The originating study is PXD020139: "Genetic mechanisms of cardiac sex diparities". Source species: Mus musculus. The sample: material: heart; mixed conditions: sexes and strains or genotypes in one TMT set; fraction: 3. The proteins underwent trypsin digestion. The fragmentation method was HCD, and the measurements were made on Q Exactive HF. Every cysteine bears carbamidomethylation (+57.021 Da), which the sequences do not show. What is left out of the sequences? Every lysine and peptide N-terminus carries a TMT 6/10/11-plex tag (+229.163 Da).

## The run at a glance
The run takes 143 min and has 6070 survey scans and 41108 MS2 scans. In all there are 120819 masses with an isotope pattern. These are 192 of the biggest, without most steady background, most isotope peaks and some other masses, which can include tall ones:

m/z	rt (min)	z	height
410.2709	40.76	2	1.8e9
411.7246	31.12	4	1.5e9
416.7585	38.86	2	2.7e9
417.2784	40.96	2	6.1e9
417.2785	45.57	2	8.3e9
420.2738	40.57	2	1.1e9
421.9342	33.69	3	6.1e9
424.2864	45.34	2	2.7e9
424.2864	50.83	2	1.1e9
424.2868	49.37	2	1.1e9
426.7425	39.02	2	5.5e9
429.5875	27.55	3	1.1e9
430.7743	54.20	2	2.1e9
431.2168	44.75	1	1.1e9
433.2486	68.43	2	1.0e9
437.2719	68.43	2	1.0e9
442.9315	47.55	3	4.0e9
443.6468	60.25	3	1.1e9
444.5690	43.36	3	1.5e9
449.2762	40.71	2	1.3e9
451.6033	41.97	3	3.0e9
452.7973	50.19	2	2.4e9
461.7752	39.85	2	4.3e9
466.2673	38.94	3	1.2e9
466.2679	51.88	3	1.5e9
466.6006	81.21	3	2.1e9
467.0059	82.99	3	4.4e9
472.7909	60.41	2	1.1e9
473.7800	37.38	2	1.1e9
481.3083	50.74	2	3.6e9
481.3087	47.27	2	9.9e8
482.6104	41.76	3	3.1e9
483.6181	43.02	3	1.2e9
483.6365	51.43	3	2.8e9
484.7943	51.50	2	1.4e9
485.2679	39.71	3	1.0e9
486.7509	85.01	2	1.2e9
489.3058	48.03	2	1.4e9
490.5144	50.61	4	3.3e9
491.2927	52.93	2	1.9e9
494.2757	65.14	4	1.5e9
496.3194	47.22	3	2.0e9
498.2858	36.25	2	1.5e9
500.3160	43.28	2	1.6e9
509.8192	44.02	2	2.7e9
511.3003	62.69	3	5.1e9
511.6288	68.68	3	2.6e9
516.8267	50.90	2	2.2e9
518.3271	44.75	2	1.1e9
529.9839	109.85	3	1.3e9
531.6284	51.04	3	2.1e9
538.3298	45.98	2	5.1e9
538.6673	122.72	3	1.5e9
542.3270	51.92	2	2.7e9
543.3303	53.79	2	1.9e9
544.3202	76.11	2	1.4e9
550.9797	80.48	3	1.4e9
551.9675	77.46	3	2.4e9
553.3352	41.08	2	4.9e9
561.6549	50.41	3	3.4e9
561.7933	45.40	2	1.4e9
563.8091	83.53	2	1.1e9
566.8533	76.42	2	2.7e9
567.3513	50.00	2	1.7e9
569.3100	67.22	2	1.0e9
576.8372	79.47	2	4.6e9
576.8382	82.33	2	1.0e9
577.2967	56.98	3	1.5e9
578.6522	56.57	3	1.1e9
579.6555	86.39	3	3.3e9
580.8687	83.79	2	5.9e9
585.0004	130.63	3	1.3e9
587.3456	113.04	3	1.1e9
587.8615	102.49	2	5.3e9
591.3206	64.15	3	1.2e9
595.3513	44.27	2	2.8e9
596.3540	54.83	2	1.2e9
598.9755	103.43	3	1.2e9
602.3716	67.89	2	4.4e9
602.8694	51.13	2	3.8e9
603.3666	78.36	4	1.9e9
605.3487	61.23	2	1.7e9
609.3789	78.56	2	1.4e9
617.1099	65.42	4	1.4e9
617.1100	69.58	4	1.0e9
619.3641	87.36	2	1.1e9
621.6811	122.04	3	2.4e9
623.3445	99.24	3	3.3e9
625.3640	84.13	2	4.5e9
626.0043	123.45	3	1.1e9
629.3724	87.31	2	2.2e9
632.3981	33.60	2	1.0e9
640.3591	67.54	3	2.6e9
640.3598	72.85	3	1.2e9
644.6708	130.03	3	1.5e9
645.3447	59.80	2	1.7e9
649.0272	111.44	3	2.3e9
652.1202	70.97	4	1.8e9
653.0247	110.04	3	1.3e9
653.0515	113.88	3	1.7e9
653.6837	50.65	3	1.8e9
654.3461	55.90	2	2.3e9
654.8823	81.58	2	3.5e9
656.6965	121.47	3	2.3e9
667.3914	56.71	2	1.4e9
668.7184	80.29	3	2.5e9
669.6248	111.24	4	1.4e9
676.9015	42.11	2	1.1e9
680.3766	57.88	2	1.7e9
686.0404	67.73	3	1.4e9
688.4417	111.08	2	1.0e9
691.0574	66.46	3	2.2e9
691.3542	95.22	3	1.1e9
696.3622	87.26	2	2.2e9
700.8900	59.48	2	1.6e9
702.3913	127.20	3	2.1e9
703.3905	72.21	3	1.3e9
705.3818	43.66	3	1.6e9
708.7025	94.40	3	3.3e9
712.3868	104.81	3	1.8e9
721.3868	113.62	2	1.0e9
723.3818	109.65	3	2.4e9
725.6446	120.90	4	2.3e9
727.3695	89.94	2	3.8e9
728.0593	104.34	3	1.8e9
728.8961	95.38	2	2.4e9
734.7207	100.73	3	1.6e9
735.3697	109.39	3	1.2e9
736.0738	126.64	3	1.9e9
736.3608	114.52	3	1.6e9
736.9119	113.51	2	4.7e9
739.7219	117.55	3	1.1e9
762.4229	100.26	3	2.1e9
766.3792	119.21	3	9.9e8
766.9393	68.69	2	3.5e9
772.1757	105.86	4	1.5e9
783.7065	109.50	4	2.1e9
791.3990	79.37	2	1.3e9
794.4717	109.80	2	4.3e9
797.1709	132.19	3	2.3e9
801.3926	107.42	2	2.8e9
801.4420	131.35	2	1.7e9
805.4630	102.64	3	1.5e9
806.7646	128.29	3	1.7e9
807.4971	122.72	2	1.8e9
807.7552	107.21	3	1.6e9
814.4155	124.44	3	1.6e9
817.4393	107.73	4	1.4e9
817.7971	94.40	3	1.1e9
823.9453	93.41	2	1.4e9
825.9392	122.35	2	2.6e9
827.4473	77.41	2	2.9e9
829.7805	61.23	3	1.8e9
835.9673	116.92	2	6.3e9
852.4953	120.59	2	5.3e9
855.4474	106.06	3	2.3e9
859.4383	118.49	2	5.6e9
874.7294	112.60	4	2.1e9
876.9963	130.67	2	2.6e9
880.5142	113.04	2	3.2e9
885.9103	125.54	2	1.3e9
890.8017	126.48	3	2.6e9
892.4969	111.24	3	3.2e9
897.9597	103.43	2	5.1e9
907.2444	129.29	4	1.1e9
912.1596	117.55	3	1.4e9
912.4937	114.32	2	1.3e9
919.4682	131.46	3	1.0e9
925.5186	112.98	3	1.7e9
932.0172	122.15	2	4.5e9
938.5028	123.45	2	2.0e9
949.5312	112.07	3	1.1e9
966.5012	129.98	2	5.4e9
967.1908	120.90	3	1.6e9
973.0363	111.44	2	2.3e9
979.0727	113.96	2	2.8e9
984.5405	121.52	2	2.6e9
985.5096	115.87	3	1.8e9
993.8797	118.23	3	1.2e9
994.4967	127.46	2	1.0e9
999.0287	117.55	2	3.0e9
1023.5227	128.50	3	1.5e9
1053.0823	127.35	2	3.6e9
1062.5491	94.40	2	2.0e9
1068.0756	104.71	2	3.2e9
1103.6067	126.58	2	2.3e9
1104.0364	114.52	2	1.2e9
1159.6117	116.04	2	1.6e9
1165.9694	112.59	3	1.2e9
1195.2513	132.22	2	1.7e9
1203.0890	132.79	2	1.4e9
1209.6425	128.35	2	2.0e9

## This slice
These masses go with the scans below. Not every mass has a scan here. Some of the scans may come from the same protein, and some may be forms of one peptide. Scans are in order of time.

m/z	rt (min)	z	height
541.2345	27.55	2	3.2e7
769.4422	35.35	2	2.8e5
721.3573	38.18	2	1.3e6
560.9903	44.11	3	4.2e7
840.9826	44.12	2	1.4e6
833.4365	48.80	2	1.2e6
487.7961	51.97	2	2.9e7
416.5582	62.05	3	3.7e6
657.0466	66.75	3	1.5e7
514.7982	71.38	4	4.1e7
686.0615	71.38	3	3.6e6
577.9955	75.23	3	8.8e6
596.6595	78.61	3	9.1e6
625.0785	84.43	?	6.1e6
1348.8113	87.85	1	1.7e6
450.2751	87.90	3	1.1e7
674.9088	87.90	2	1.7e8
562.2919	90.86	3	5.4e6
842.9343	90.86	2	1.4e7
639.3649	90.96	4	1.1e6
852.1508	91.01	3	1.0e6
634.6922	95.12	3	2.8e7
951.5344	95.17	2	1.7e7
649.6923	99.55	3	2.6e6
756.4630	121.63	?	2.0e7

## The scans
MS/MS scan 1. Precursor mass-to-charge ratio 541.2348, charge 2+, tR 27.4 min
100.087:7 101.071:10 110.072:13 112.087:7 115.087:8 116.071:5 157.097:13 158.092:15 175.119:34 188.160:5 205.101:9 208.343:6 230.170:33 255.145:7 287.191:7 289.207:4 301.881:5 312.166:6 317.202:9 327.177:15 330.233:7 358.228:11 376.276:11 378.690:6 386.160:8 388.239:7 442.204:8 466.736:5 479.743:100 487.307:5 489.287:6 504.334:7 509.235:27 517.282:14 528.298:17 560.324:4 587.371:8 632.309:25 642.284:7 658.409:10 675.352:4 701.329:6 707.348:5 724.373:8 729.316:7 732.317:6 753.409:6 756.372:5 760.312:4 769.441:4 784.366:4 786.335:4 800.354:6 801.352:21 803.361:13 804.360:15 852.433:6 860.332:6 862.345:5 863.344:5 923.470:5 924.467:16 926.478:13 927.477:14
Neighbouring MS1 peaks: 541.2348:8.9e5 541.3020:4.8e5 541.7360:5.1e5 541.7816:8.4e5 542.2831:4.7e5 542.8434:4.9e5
Peak identities: no assignments
Proposed peptide: not identified

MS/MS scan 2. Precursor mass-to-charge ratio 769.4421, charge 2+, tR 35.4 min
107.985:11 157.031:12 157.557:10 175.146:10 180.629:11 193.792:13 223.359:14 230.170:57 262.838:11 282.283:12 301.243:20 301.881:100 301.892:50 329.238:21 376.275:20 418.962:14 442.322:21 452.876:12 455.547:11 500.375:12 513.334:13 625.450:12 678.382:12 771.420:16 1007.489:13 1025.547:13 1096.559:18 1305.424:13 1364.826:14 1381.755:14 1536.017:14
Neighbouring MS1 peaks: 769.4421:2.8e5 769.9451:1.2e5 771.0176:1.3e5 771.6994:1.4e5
Peak identities: 376.275 (y1) | 513.334 (y2) | 771.420 (y4) | 1096.559 (y7) | 329.238 (b1) | 442.322 (b2) | 1025.547 (b7) | 301.243 (a1) | 230.170 (whole tag)
Proposed peptide: VLSHTEEHK (98%)
From: Very-long-chain (3R)-3-hydroxyacyl-CoA dehydratase 2 (Hacd2, Q9D3B1)

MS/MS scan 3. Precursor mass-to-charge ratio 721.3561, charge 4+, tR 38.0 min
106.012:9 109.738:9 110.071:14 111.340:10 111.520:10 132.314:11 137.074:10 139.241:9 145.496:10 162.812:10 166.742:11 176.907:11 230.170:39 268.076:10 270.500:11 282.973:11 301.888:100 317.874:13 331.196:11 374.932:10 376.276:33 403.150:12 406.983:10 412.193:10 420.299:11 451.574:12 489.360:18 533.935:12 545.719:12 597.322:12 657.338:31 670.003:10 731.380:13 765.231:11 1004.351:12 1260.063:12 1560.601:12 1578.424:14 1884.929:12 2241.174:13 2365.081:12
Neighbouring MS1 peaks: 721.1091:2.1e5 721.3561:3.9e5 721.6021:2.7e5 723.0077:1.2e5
Peak identities: no assignments
Proposed peptide: no confident match

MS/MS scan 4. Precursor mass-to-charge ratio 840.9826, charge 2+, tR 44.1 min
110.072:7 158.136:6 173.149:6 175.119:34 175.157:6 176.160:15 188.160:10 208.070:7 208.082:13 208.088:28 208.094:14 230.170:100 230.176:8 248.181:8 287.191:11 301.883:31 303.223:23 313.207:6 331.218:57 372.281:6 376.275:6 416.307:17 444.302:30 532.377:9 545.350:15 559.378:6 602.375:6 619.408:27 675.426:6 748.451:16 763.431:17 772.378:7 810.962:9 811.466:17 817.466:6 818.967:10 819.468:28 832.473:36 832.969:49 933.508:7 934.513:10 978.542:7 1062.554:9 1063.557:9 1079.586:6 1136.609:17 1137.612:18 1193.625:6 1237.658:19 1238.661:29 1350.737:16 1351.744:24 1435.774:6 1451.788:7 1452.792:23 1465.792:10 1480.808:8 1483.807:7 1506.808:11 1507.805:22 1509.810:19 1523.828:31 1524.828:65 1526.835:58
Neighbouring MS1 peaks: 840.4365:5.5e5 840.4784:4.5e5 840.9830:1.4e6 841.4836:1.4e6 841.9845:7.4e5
Peak identities: 175.119 (y1) | 532.377 (y2) | 619.408 (y3) | 748.451 (y4) | 978.542 (y6) | 1079.586 (y7) | 1136.609 (y8) | 1237.658 (y9) | 1350.737 (y10) | 331.218 (b1) | 444.302 (b2) | 545.350 (b3) | 602.375 (b4) | 933.508 (b7) | 1062.554 (b8) | 303.223 (a1) | 416.307 (a2) | 832.473 (parent-NH3^2) | 230.170 (whole tag) | 832.969 (parent-NH3^2 M+1) | 1063.557 (b8 M+1) | 1137.612 (y8 M+1) | 1238.661 (y9 M+1) | 1351.744 (y10 M+1)
Proposed peptide: TLTGTTEESKR (99%)
From: Collagen, type VI, alpha 3 (Col6a3, J3QQ16)

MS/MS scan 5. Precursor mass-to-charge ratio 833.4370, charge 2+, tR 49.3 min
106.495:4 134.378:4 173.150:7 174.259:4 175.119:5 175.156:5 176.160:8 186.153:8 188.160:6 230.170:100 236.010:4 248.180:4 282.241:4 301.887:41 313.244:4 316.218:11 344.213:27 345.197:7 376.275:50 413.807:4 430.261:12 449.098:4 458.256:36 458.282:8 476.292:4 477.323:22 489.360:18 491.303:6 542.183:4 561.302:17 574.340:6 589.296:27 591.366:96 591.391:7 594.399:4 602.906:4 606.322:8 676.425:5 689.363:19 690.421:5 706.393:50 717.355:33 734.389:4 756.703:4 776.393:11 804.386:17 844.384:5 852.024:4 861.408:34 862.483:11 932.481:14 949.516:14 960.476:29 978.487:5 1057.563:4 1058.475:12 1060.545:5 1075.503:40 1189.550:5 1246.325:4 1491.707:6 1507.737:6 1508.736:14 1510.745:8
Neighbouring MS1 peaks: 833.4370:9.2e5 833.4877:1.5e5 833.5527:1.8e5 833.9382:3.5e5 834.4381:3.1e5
Peak identities: 376.275 (y1) | 477.323 (y2) | 591.366 (y3) | 706.393 (y4) | 862.483 (y6) | 949.516 (y7) | 344.213 (b1) | 458.256 (b2) | 589.296 (b3) | 717.355 (b4) | 804.386 (b5) | 861.408 (b6) | 960.476 (b7) | 1075.503 (b8) | 1189.550 (b9) | 574.340 (y3-NH3) | 689.363 (y4-NH3) | 932.481 (y7-NH3) | 1060.545 (y8-NH3) | 844.384 (b6-NH3) | 1058.475 (b8-NH3) | 316.218 (a1) | 430.261 (a2) | 561.302 (a3) | 776.393 (a5) | 230.170 (whole tag)
Proposed peptide: NNMQSGVN[+0.9840]NTK (99%)
From: NADH dehydrogenase [ubiquinone] iron-sulfur protein 4, mitochondrial (Ndufs4, Q9CXZ1)

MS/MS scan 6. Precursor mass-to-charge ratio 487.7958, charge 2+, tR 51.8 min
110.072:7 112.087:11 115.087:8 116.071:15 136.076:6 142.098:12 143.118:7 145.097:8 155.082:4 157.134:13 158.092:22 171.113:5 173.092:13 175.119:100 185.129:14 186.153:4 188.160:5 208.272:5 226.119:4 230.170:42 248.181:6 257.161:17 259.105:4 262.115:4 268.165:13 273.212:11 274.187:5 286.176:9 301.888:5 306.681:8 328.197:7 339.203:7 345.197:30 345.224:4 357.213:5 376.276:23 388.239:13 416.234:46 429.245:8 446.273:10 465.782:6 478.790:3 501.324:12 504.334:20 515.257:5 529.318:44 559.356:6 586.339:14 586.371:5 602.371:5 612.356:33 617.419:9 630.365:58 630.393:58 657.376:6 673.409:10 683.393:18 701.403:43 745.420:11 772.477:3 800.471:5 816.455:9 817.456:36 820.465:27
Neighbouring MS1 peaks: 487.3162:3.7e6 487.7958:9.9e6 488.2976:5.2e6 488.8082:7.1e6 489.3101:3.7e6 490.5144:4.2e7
Peak identities: 175.119 (y1) | 274.187 (y2) | 345.224 (y3) | 446.273 (y4) | 559.356 (y5) | 630.393 (y6) | 345.197 (b1) | 416.234 (b2) | 529.318 (b3) | 630.365 (b4) | 701.403 (b5) | 800.471 (b6) | 158.092 (y1-NH3) | 257.161 (y2-NH3) | 328.197 (y3-NH3) | 429.245 (y4-NH3) | 612.356 (b4-H2O) | 683.393 (b5-H2O) | 388.239 (a2) | 501.324 (a3) | 602.371 (a4) | 673.409 (a5) | 772.477 (a6) | 478.790 (parent-H2O^2) | 143.118 (int(AV-CO)) | 145.097 (int(TA-CO)) | 155.082 (int(TA-H2O)) | 157.134 (int(AI-CO)) | 171.113 (int(AV)) | 173.092 (int(TA)) | 185.129 (int(AI)) | 268.165 (int(AIT-H2O)) | 286.176 (int(AIT)) | 357.213 (int(AITA)) | 112.087 (imm(R-NH3)) | 230.170 (whole tag)
Proposed peptide: DAITAVR (99%)
From: Collagen, type VI, alpha 3 (Col6a3, J3QQ16)

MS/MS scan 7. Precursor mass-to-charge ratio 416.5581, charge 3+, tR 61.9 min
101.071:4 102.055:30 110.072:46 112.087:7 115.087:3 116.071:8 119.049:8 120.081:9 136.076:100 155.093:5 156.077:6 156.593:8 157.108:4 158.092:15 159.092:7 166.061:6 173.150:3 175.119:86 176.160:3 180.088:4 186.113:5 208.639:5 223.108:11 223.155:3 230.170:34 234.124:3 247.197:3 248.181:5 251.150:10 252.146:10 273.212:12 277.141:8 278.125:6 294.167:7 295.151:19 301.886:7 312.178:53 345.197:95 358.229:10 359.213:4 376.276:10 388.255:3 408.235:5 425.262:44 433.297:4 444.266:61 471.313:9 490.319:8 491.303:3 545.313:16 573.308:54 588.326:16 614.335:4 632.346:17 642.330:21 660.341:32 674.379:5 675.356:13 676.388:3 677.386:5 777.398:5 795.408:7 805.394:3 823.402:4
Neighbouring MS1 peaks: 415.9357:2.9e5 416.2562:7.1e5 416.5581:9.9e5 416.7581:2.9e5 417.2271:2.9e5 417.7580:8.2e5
Peak identities: 175.119 (y1) | 312.178 (y2) | 156.593 (y2^2) | 425.262 (y3) | 588.326 (y4) | 675.356 (y5) | 345.197 (b1) | 444.266 (b2) | 573.308 (b3) | 660.341 (b4) | 823.402 (b5) | 157.108 (y1-H2O) | 158.092 (y1-NH3) | 294.167 (y2-H2O) | 295.151 (y2-NH3) | 408.235 (y3-NH3) | 642.330 (b4-H2O) | 805.394 (b5-H2O) | 545.313 (a3) | 632.346 (a4) | 795.408 (a5) | 223.155 (int(IH-CO)) | 251.150 (int(IH)) | 102.055 (imm(E)) | 110.072 (imm(H)) | 112.087 (imm(R-NH3)) | 136.076 (imm(Y)) | 230.170 (whole tag)
Proposed peptide: DVESYIHR (99%)
From: Nucleolar RNA helicase 2 (Ddx21, Q9JIK5) (or a close relative)

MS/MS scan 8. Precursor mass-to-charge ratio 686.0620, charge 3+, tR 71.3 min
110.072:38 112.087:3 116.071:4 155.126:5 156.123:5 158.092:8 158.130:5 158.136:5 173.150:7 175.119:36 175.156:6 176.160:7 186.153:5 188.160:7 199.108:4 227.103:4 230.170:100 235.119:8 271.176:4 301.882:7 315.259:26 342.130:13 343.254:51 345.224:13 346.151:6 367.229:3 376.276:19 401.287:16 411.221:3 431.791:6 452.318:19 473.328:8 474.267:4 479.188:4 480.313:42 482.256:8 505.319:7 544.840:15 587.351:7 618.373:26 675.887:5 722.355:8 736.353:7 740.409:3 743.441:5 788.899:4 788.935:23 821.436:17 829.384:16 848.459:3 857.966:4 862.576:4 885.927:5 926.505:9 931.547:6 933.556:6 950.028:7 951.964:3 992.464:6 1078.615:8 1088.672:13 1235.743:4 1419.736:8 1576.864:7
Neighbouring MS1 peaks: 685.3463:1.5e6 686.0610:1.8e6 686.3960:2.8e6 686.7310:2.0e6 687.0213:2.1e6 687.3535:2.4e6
Peak identities: 376.276 (y1) | 505.319 (y2) | 862.576 (y3) | 431.791 (y3^2) | 1088.672 (y5) | 544.840 (y5^2) | 1235.743 (y6) | 618.373 (y6^2) | 675.887 (y7^2) | 740.409 (y8^2) | 1576.864 (y9) | 788.935 (y9^2) | 343.254 (b1) | 480.313 (b2) | 821.436 (b5) | 411.221 (b5^2) | 848.459 (y10-H2O^2) | 315.259 (a1) | 452.318 (a2) | 199.108 (int(PE-CO)) | 227.103 (int(PE)) | 235.119 (int(HP)) | 342.130 (int(PED)) | 479.188 (int(HPED)) | 110.072 (imm(H)) | 230.170 (whole tag)
Proposed peptide: LHPEDFPEKEK (99%)
From: NADH dehydrogenase [ubiquinone] 1 subunit C2 (Ndufc2, Q9CQ54)

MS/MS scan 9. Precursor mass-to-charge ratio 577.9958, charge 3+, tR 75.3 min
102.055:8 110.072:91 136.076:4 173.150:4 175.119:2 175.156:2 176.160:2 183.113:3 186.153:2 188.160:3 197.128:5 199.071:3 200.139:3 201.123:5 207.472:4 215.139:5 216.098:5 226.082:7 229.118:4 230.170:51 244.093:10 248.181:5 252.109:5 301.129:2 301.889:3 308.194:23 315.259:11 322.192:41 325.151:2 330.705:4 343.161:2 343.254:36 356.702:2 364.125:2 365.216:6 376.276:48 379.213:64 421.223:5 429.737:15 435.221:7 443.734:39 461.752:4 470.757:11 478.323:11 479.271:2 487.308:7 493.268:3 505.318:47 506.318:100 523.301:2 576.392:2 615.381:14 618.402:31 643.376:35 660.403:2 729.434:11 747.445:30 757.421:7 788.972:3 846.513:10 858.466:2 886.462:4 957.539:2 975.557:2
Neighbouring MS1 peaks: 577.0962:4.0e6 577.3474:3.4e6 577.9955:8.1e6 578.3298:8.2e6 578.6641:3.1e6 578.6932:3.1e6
Peak identities: 376.276 (y1) | 505.318 (y2) | 618.402 (y3) | 747.445 (y4) | 846.513 (y5) | 975.557 (y6) | 343.254 (b1) | 506.318 (b2) | 643.376 (b3) | 322.192 (b3^2) | 757.421 (b4) | 379.213 (b4^2) | 886.462 (b5) | 443.734 (b5^2) | 493.268 (b6^2) | 487.308 (y2-H2O) | 729.434 (y4-H2O) | 957.539 (y6-H2O) | 479.271 (y6-H2O^2) | 435.221 (b5-NH3^2) | 315.259 (a1) | 478.323 (a2) | 615.381 (a3) | 858.466 (a5) | 201.123 (int(EV-CO)) | 216.098 (int(NE-CO)) | 226.082 (int(NE-H2O)) | 229.118 (int(EV)) | 244.093 (int(NE)) | 252.109 (int(HN)) | 301.129 (int(YH)) | 325.151 (int(NEV-H2O)) | 343.161 (int(NEV)) | 102.055 (imm(E)) | 110.072 (imm(H)) | 136.076 (imm(Y)) | 230.170 (whole tag)
Proposed peptide: LYHNEVEIEK (99%)
From: Structural maintenance of chromosomes protein 1A (Smc1a, Q9CU62)

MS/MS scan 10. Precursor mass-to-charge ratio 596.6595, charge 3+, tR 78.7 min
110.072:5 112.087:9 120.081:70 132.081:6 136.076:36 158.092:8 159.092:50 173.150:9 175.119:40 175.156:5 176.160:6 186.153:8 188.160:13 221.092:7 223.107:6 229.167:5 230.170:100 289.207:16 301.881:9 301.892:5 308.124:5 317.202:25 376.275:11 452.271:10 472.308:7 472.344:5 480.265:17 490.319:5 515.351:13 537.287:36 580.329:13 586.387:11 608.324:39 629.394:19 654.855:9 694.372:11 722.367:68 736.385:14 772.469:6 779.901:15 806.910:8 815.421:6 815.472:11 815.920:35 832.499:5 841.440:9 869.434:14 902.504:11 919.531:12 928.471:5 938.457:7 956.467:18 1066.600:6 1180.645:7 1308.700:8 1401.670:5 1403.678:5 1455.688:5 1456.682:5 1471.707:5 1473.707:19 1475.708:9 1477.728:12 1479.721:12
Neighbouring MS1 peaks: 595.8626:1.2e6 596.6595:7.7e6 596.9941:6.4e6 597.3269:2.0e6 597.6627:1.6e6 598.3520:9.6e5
Peak identities: 175.119 (y1) | 832.499 (y4) | 919.531 (y5) | 1066.600 (y6) | 1180.645 (y7) | 1308.700 (y9) | 654.855 (y9^2) | 736.385 (y10^2) | 317.202 (b1) | 480.265 (b2) | 537.287 (b3) | 608.324 (b4) | 722.367 (b5) | 869.434 (b6) | 956.467 (b7) | 158.092 (y1-NH3) | 515.351 (y2-NH3) | 629.394 (y3-NH3) | 815.472 (y4-NH3) | 902.504 (y5-NH3) | 938.457 (b7-H2O) | 289.207 (a1) | 452.271 (a2) | 580.329 (a4) | 694.372 (a5) | 841.440 (a6) | 928.471 (a7) | 221.092 (int(YG)) | 472.308 (int(NK)) | 112.087 (imm(R-NH3)) | 120.081 (imm(F)) | 136.076 (imm(Y)) | 159.092 (imm(W)) | 230.170 (whole tag)
Proposed peptide: SYGANFSWNKR (99%)
From: NADH dehydrogenase [ubiquinone] iron-sulfur protein 4, mitochondrial (Ndufs4, Q9CXZ1)

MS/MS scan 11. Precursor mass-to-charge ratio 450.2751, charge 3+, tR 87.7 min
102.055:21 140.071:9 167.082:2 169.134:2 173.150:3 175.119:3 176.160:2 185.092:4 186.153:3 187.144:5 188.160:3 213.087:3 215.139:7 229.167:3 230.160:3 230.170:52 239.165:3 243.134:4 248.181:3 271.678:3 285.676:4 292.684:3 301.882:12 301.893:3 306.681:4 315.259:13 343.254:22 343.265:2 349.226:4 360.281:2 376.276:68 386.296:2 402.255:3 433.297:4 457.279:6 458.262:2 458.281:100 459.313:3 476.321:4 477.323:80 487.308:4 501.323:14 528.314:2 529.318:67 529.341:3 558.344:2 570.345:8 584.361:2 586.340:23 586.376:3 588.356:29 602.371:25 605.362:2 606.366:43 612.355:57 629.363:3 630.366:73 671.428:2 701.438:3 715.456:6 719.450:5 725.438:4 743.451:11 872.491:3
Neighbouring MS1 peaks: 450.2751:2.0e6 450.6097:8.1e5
Peak identities: 376.276 (y1) | 477.323 (y2) | 239.165 (y2^2) | 606.366 (y3) | 719.450 (y4) | 458.281 (b2) | 630.366 (b4) | 743.451 (b5) | 872.491 (b6) | 459.313 (y2-H2O) | 230.160 (y2-H2O^2) | 588.356 (y3-H2O) | 701.438 (y4-H2O) | 612.355 (b4-H2O) | 725.438 (b5-H2O) | 602.371 (a4) | 715.456 (a5) | 215.139 (int(IE-CO)) | 243.134 (int(IE)) | 102.055 (imm(E)) | 230.170 (whole tag)
Proposed peptide: EVTAIETK (85%); else EVATIETK (10%)
These differ by one swap of neighbours.
From: Structural maintenance of chromosomes protein 1A (Smc1a, Q9CU62)

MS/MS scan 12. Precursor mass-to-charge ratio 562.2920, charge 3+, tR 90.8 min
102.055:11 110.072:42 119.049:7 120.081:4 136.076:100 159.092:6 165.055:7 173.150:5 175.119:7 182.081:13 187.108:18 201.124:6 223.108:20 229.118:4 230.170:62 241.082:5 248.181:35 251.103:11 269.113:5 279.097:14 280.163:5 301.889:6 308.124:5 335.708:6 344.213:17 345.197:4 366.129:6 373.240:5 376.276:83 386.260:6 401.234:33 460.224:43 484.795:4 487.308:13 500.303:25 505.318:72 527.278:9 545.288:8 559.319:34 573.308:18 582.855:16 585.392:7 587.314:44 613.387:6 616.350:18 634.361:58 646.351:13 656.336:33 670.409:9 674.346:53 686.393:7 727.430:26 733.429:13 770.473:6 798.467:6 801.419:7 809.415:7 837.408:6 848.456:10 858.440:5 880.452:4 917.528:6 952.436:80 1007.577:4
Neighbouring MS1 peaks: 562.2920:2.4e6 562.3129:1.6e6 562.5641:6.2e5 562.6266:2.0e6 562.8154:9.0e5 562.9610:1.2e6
Peak identities: 376.276 (y1) | 505.318 (y2) | 634.361 (y3) | 733.429 (y4) | 848.456 (y5) | 344.213 (b1) | 401.234 (b2) | 587.314 (b3) | 674.346 (b4) | 837.408 (b5) | 952.436 (b6) | 487.308 (y2-H2O) | 616.350 (y3-H2O) | 656.336 (b4-H2O) | 373.240 (a2) | 559.319 (a3) | 646.351 (a4) | 809.415 (a5) | 201.124 (int(VE-CO)) | 223.108 (int(SY-CO)) | 229.118 (int(VE)) | 251.103 (int(SY)) | 279.097 (int(YD)) | 366.129 (int(SYD)) | 102.055 (imm(E)) | 136.076 (imm(Y)) | 159.092 (imm(W)) | 230.170 (whole tag)
Proposed peptide: NGWSYDVEEK (99%)
From: NADH dehydrogenase [ubiquinone] iron-sulfur protein 4, mitochondrial (Ndufs4, Q9CXZ1)

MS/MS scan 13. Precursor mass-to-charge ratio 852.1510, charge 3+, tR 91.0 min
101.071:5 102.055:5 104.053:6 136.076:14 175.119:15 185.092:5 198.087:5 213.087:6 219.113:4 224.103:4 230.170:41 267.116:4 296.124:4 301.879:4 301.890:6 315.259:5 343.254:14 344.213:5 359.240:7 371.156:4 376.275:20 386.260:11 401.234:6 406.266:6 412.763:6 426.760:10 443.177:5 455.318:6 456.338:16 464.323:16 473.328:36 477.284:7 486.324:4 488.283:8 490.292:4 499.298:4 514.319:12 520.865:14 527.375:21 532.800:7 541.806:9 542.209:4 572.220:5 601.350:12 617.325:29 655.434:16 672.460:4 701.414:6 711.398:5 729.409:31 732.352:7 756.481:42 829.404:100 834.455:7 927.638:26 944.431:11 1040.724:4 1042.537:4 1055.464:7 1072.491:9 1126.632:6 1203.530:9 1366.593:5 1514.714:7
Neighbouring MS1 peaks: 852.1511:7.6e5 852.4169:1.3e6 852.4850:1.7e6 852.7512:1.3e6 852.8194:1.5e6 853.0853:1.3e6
Peak identities: 376.275 (y1) | 473.328 (y2) | 927.638 (y4) | 464.323 (y4^2) | 1040.724 (y5) | 520.865 (y5^2) | 344.213 (b1) | 401.234 (b2) | 514.319 (b3) | 601.350 (b4) | 729.409 (b5) | 1042.537 (b8) | 1514.714 (b12) | 455.318 (y2-H2O) | 711.398 (b5-H2O) | 486.324 (a3) | 701.414 (a5) | 443.177 (int(PSEE)) | 572.220 (int(PSEEE)) | 101.071 (imm(Q)) | 102.055 (imm(E)) | 230.170 (whole tag)
Proposed peptide: NGLSQPSEEEVDIPKPK (99%)
From: Nucleolar RNA helicase 2 (Ddx21, Q9JIK5)

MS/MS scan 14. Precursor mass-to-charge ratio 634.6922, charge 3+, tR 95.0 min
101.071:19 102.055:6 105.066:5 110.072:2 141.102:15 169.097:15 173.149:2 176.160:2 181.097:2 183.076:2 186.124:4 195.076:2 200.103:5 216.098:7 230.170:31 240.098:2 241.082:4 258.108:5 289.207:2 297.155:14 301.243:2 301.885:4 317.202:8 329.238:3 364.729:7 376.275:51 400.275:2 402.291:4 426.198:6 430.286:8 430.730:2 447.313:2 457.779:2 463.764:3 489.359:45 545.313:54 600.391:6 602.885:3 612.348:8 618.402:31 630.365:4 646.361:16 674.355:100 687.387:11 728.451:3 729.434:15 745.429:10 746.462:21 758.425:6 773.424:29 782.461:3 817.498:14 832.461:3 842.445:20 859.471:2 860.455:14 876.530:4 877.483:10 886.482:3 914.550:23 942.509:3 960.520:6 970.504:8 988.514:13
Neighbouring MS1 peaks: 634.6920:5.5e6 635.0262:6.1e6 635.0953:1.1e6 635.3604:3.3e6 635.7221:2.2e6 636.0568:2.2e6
Peak identities: 376.275 (y1) | 489.359 (y2) | 618.402 (y3) | 746.462 (y4) | 817.498 (y5) | 914.550 (y6) | 457.779 (y6^2) | 317.202 (b1) | 430.286 (b2) | 545.313 (b3) | 674.355 (b4) | 773.424 (b5) | 860.455 (b6) | 988.514 (b7) | 600.391 (y3-H2O) | 728.451 (y4-H2O) | 729.434 (y4-NH3) | 364.729 (y4-H2O^2) | 842.445 (b6-H2O) | 970.504 (b7-H2O) | 289.207 (a1) | 402.291 (a2) | 646.361 (a4) | 745.429 (a5) | 832.461 (a6) | 960.520 (a7) | 141.102 (int(PA-CO)) | 169.097 (int(PA)) | 200.103 (int(AQ)) | 216.098 (int(SQ)) | 240.098 (int(QE-H2O)) | 258.108 (int(QE)) | 297.155 (int(QPA)) | 426.198 (int(PAQE)) | 101.071 (imm(Q)) | 102.055 (imm(E)) | 230.170 (whole tag)
Proposed peptide: SLDEVSQPAQELK (99%)
From: Collagen, type VI, alpha 3 (Col6a3, J3QQ16)

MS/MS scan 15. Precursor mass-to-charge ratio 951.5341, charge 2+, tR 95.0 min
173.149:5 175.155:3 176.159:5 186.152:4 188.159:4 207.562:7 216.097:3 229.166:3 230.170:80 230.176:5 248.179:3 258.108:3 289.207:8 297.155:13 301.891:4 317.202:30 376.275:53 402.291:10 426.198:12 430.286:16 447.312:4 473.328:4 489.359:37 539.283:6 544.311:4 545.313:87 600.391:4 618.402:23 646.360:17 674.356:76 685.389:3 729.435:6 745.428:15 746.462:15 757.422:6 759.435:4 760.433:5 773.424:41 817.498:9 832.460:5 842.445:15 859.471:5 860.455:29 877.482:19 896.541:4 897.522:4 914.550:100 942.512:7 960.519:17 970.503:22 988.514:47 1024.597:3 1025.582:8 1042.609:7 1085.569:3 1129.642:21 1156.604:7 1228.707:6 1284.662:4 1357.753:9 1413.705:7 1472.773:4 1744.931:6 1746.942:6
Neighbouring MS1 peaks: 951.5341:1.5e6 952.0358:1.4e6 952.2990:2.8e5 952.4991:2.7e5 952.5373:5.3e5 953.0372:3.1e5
The same neutral mass as scan 14, in a different charge state and at about the same time. Shared peaks include scan 14's b6, b7, y1, y2, y3, y4, y5 and y6.
Peak identities: 376.275 (y1) | 489.359 (y2) | 618.402 (y3) | 746.462 (y4) | 817.498 (y5) | 914.550 (y6) | 1042.609 (y7) | 1129.642 (y8) | 1228.707 (y9) | 1357.753 (y10) | 1472.773 (y11) | 317.202 (b1) | 430.286 (b2) | 545.313 (b3) | 674.356 (b4) | 773.424 (b5) | 860.455 (b6) | 988.514 (b7) | 1085.569 (b8) | 1156.604 (b9) | 1284.662 (b10) | 1413.705 (b11) | 600.391 (y3-H2O) | 729.435 (y4-NH3) | 896.541 (y6-H2O) | 897.522 (y6-NH3) | 1024.597 (y7-H2O) | 1025.582 (y7-NH3) | 842.445 (b6-H2O) | 970.503 (b7-H2O) | 289.207 (a1) | 402.291 (a2) | 646.360 (a4) | 745.428 (a5) | 832.460 (a6) | 960.519 (a7) | 216.097 (int(SQ)) | 258.108 (int(QE)) | 297.155 (int(QPA)) | 426.198 (int(PAQE)) | 539.283 (int(PAQEL)) | 230.170 (whole tag)
Proposed peptide: SLDEVSQPAQELK (99%)
From: Collagen, type VI, alpha 3 (Col6a3, J3QQ16)

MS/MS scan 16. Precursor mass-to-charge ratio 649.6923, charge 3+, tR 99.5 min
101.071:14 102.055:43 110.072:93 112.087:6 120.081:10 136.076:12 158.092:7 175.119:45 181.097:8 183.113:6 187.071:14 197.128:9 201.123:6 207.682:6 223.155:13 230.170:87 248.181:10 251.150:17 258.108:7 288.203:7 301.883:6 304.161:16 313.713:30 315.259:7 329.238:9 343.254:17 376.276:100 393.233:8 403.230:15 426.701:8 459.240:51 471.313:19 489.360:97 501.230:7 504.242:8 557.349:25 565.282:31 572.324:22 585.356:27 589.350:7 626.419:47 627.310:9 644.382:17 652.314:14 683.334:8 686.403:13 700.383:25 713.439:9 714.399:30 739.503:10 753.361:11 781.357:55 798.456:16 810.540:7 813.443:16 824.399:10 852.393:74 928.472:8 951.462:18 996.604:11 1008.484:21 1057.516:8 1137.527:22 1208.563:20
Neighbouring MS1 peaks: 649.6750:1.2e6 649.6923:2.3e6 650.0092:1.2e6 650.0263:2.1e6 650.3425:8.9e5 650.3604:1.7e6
Peak identities: 376.276 (y1) | 489.360 (y2) | 626.419 (y3) | 313.713 (y3^2) | 739.503 (y4) | 810.540 (y5) | 996.604 (y7) | 393.233 (b1) | 565.282 (b3) | 652.314 (b4) | 781.357 (b5) | 852.393 (b6) | 951.462 (b7) | 1008.484 (b8) | 1137.527 (b9) | 1208.563 (b10) | 753.361 (a5) | 824.399 (a6) | 187.071 (int(GE)) | 223.155 (int(LH-CO)) | 251.150 (int(LH)) | 258.108 (int(GEA)) | 102.055 (imm(E)) | 110.072 (imm(H)) | 136.076 (imm(Y)) | 230.170 (whole tag)
Proposed peptide: YGDSEAVGEALHLK (99%)
From: SURP and G-patch domain-containing protein 2 (Sugp2, Q8CH09)

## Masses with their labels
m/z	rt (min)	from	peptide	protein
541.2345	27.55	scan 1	no label	-
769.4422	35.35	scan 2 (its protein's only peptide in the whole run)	VLSHTEEHK	Hacd2 (rests on one peptide)
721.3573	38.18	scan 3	no label	-
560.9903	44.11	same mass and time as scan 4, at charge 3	TLTGTTEESKR	Col6a3
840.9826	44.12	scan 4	TLTGTTEESKR	Col6a3
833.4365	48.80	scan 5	NNMQSGVN[+0.9840]NTK	Ndufs4
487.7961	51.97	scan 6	DAITAVR	Col6a3
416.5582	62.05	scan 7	DVESYIHR	Ddx21 (or a close relative)
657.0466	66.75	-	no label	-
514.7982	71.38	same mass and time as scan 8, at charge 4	LHPEDFPEKEK	Ndufc2
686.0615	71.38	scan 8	LHPEDFPEKEK	Ndufc2
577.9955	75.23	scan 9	LYHNEVEIEK	Smc1a
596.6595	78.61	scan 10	SYGANFSWNKR	Ndufs4
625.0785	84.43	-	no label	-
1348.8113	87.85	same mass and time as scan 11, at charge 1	EVTAIETK	Smc1a
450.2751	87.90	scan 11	EVTAIETK	Smc1a
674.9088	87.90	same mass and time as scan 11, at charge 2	EVTAIETK	Smc1a
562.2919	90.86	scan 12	NGWSYDVEEK	Ndufs4
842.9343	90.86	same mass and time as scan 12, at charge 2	NGWSYDVEEK	Ndufs4
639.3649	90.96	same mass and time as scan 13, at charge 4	NGLSQPSEEEVDIPKPK	Ddx21
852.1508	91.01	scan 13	NGLSQPSEEEVDIPKPK	Ddx21
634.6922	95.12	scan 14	SLDEVSQPAQELK	Col6a3
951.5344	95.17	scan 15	SLDEVSQPAQELK	Col6a3
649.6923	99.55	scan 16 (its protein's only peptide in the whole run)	YGDSEAVGEALHLK	Sugp2 (rests on one peptide)
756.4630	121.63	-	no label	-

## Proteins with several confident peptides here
- Scans 4, 6, 14 and 15: 3 peptides of Collagen, type VI, alpha 3 (Col6a3, J3QQ16). These scans cover residues 99-105, 153-165 and 218-228 of its 2677 residues.
- Scans 5, 10 and 12: 3 peptides of NADH dehydrogenase [ubiquinone] iron-sulfur protein 4, mitochondrial (Ndufs4, Q9CXZ1). These scans cover residues 85-95, 141-150 and 159-169 of its 175 residues.
- Scans 7 and 13: 2 peptides of Nucleolar RNA helicase 2 (Ddx21, Q9JIK5). These scans cover residues 186-202 and 589-596 of its 851 residues. 1 of the peptides could also come from a close relative.
- Scans 9 and 11: 2 peptides of Structural maintenance of chromosomes protein 1A (Smc1a, Q9CU62). These scans cover residues 228-237 and 911-918 of its 1233 residues.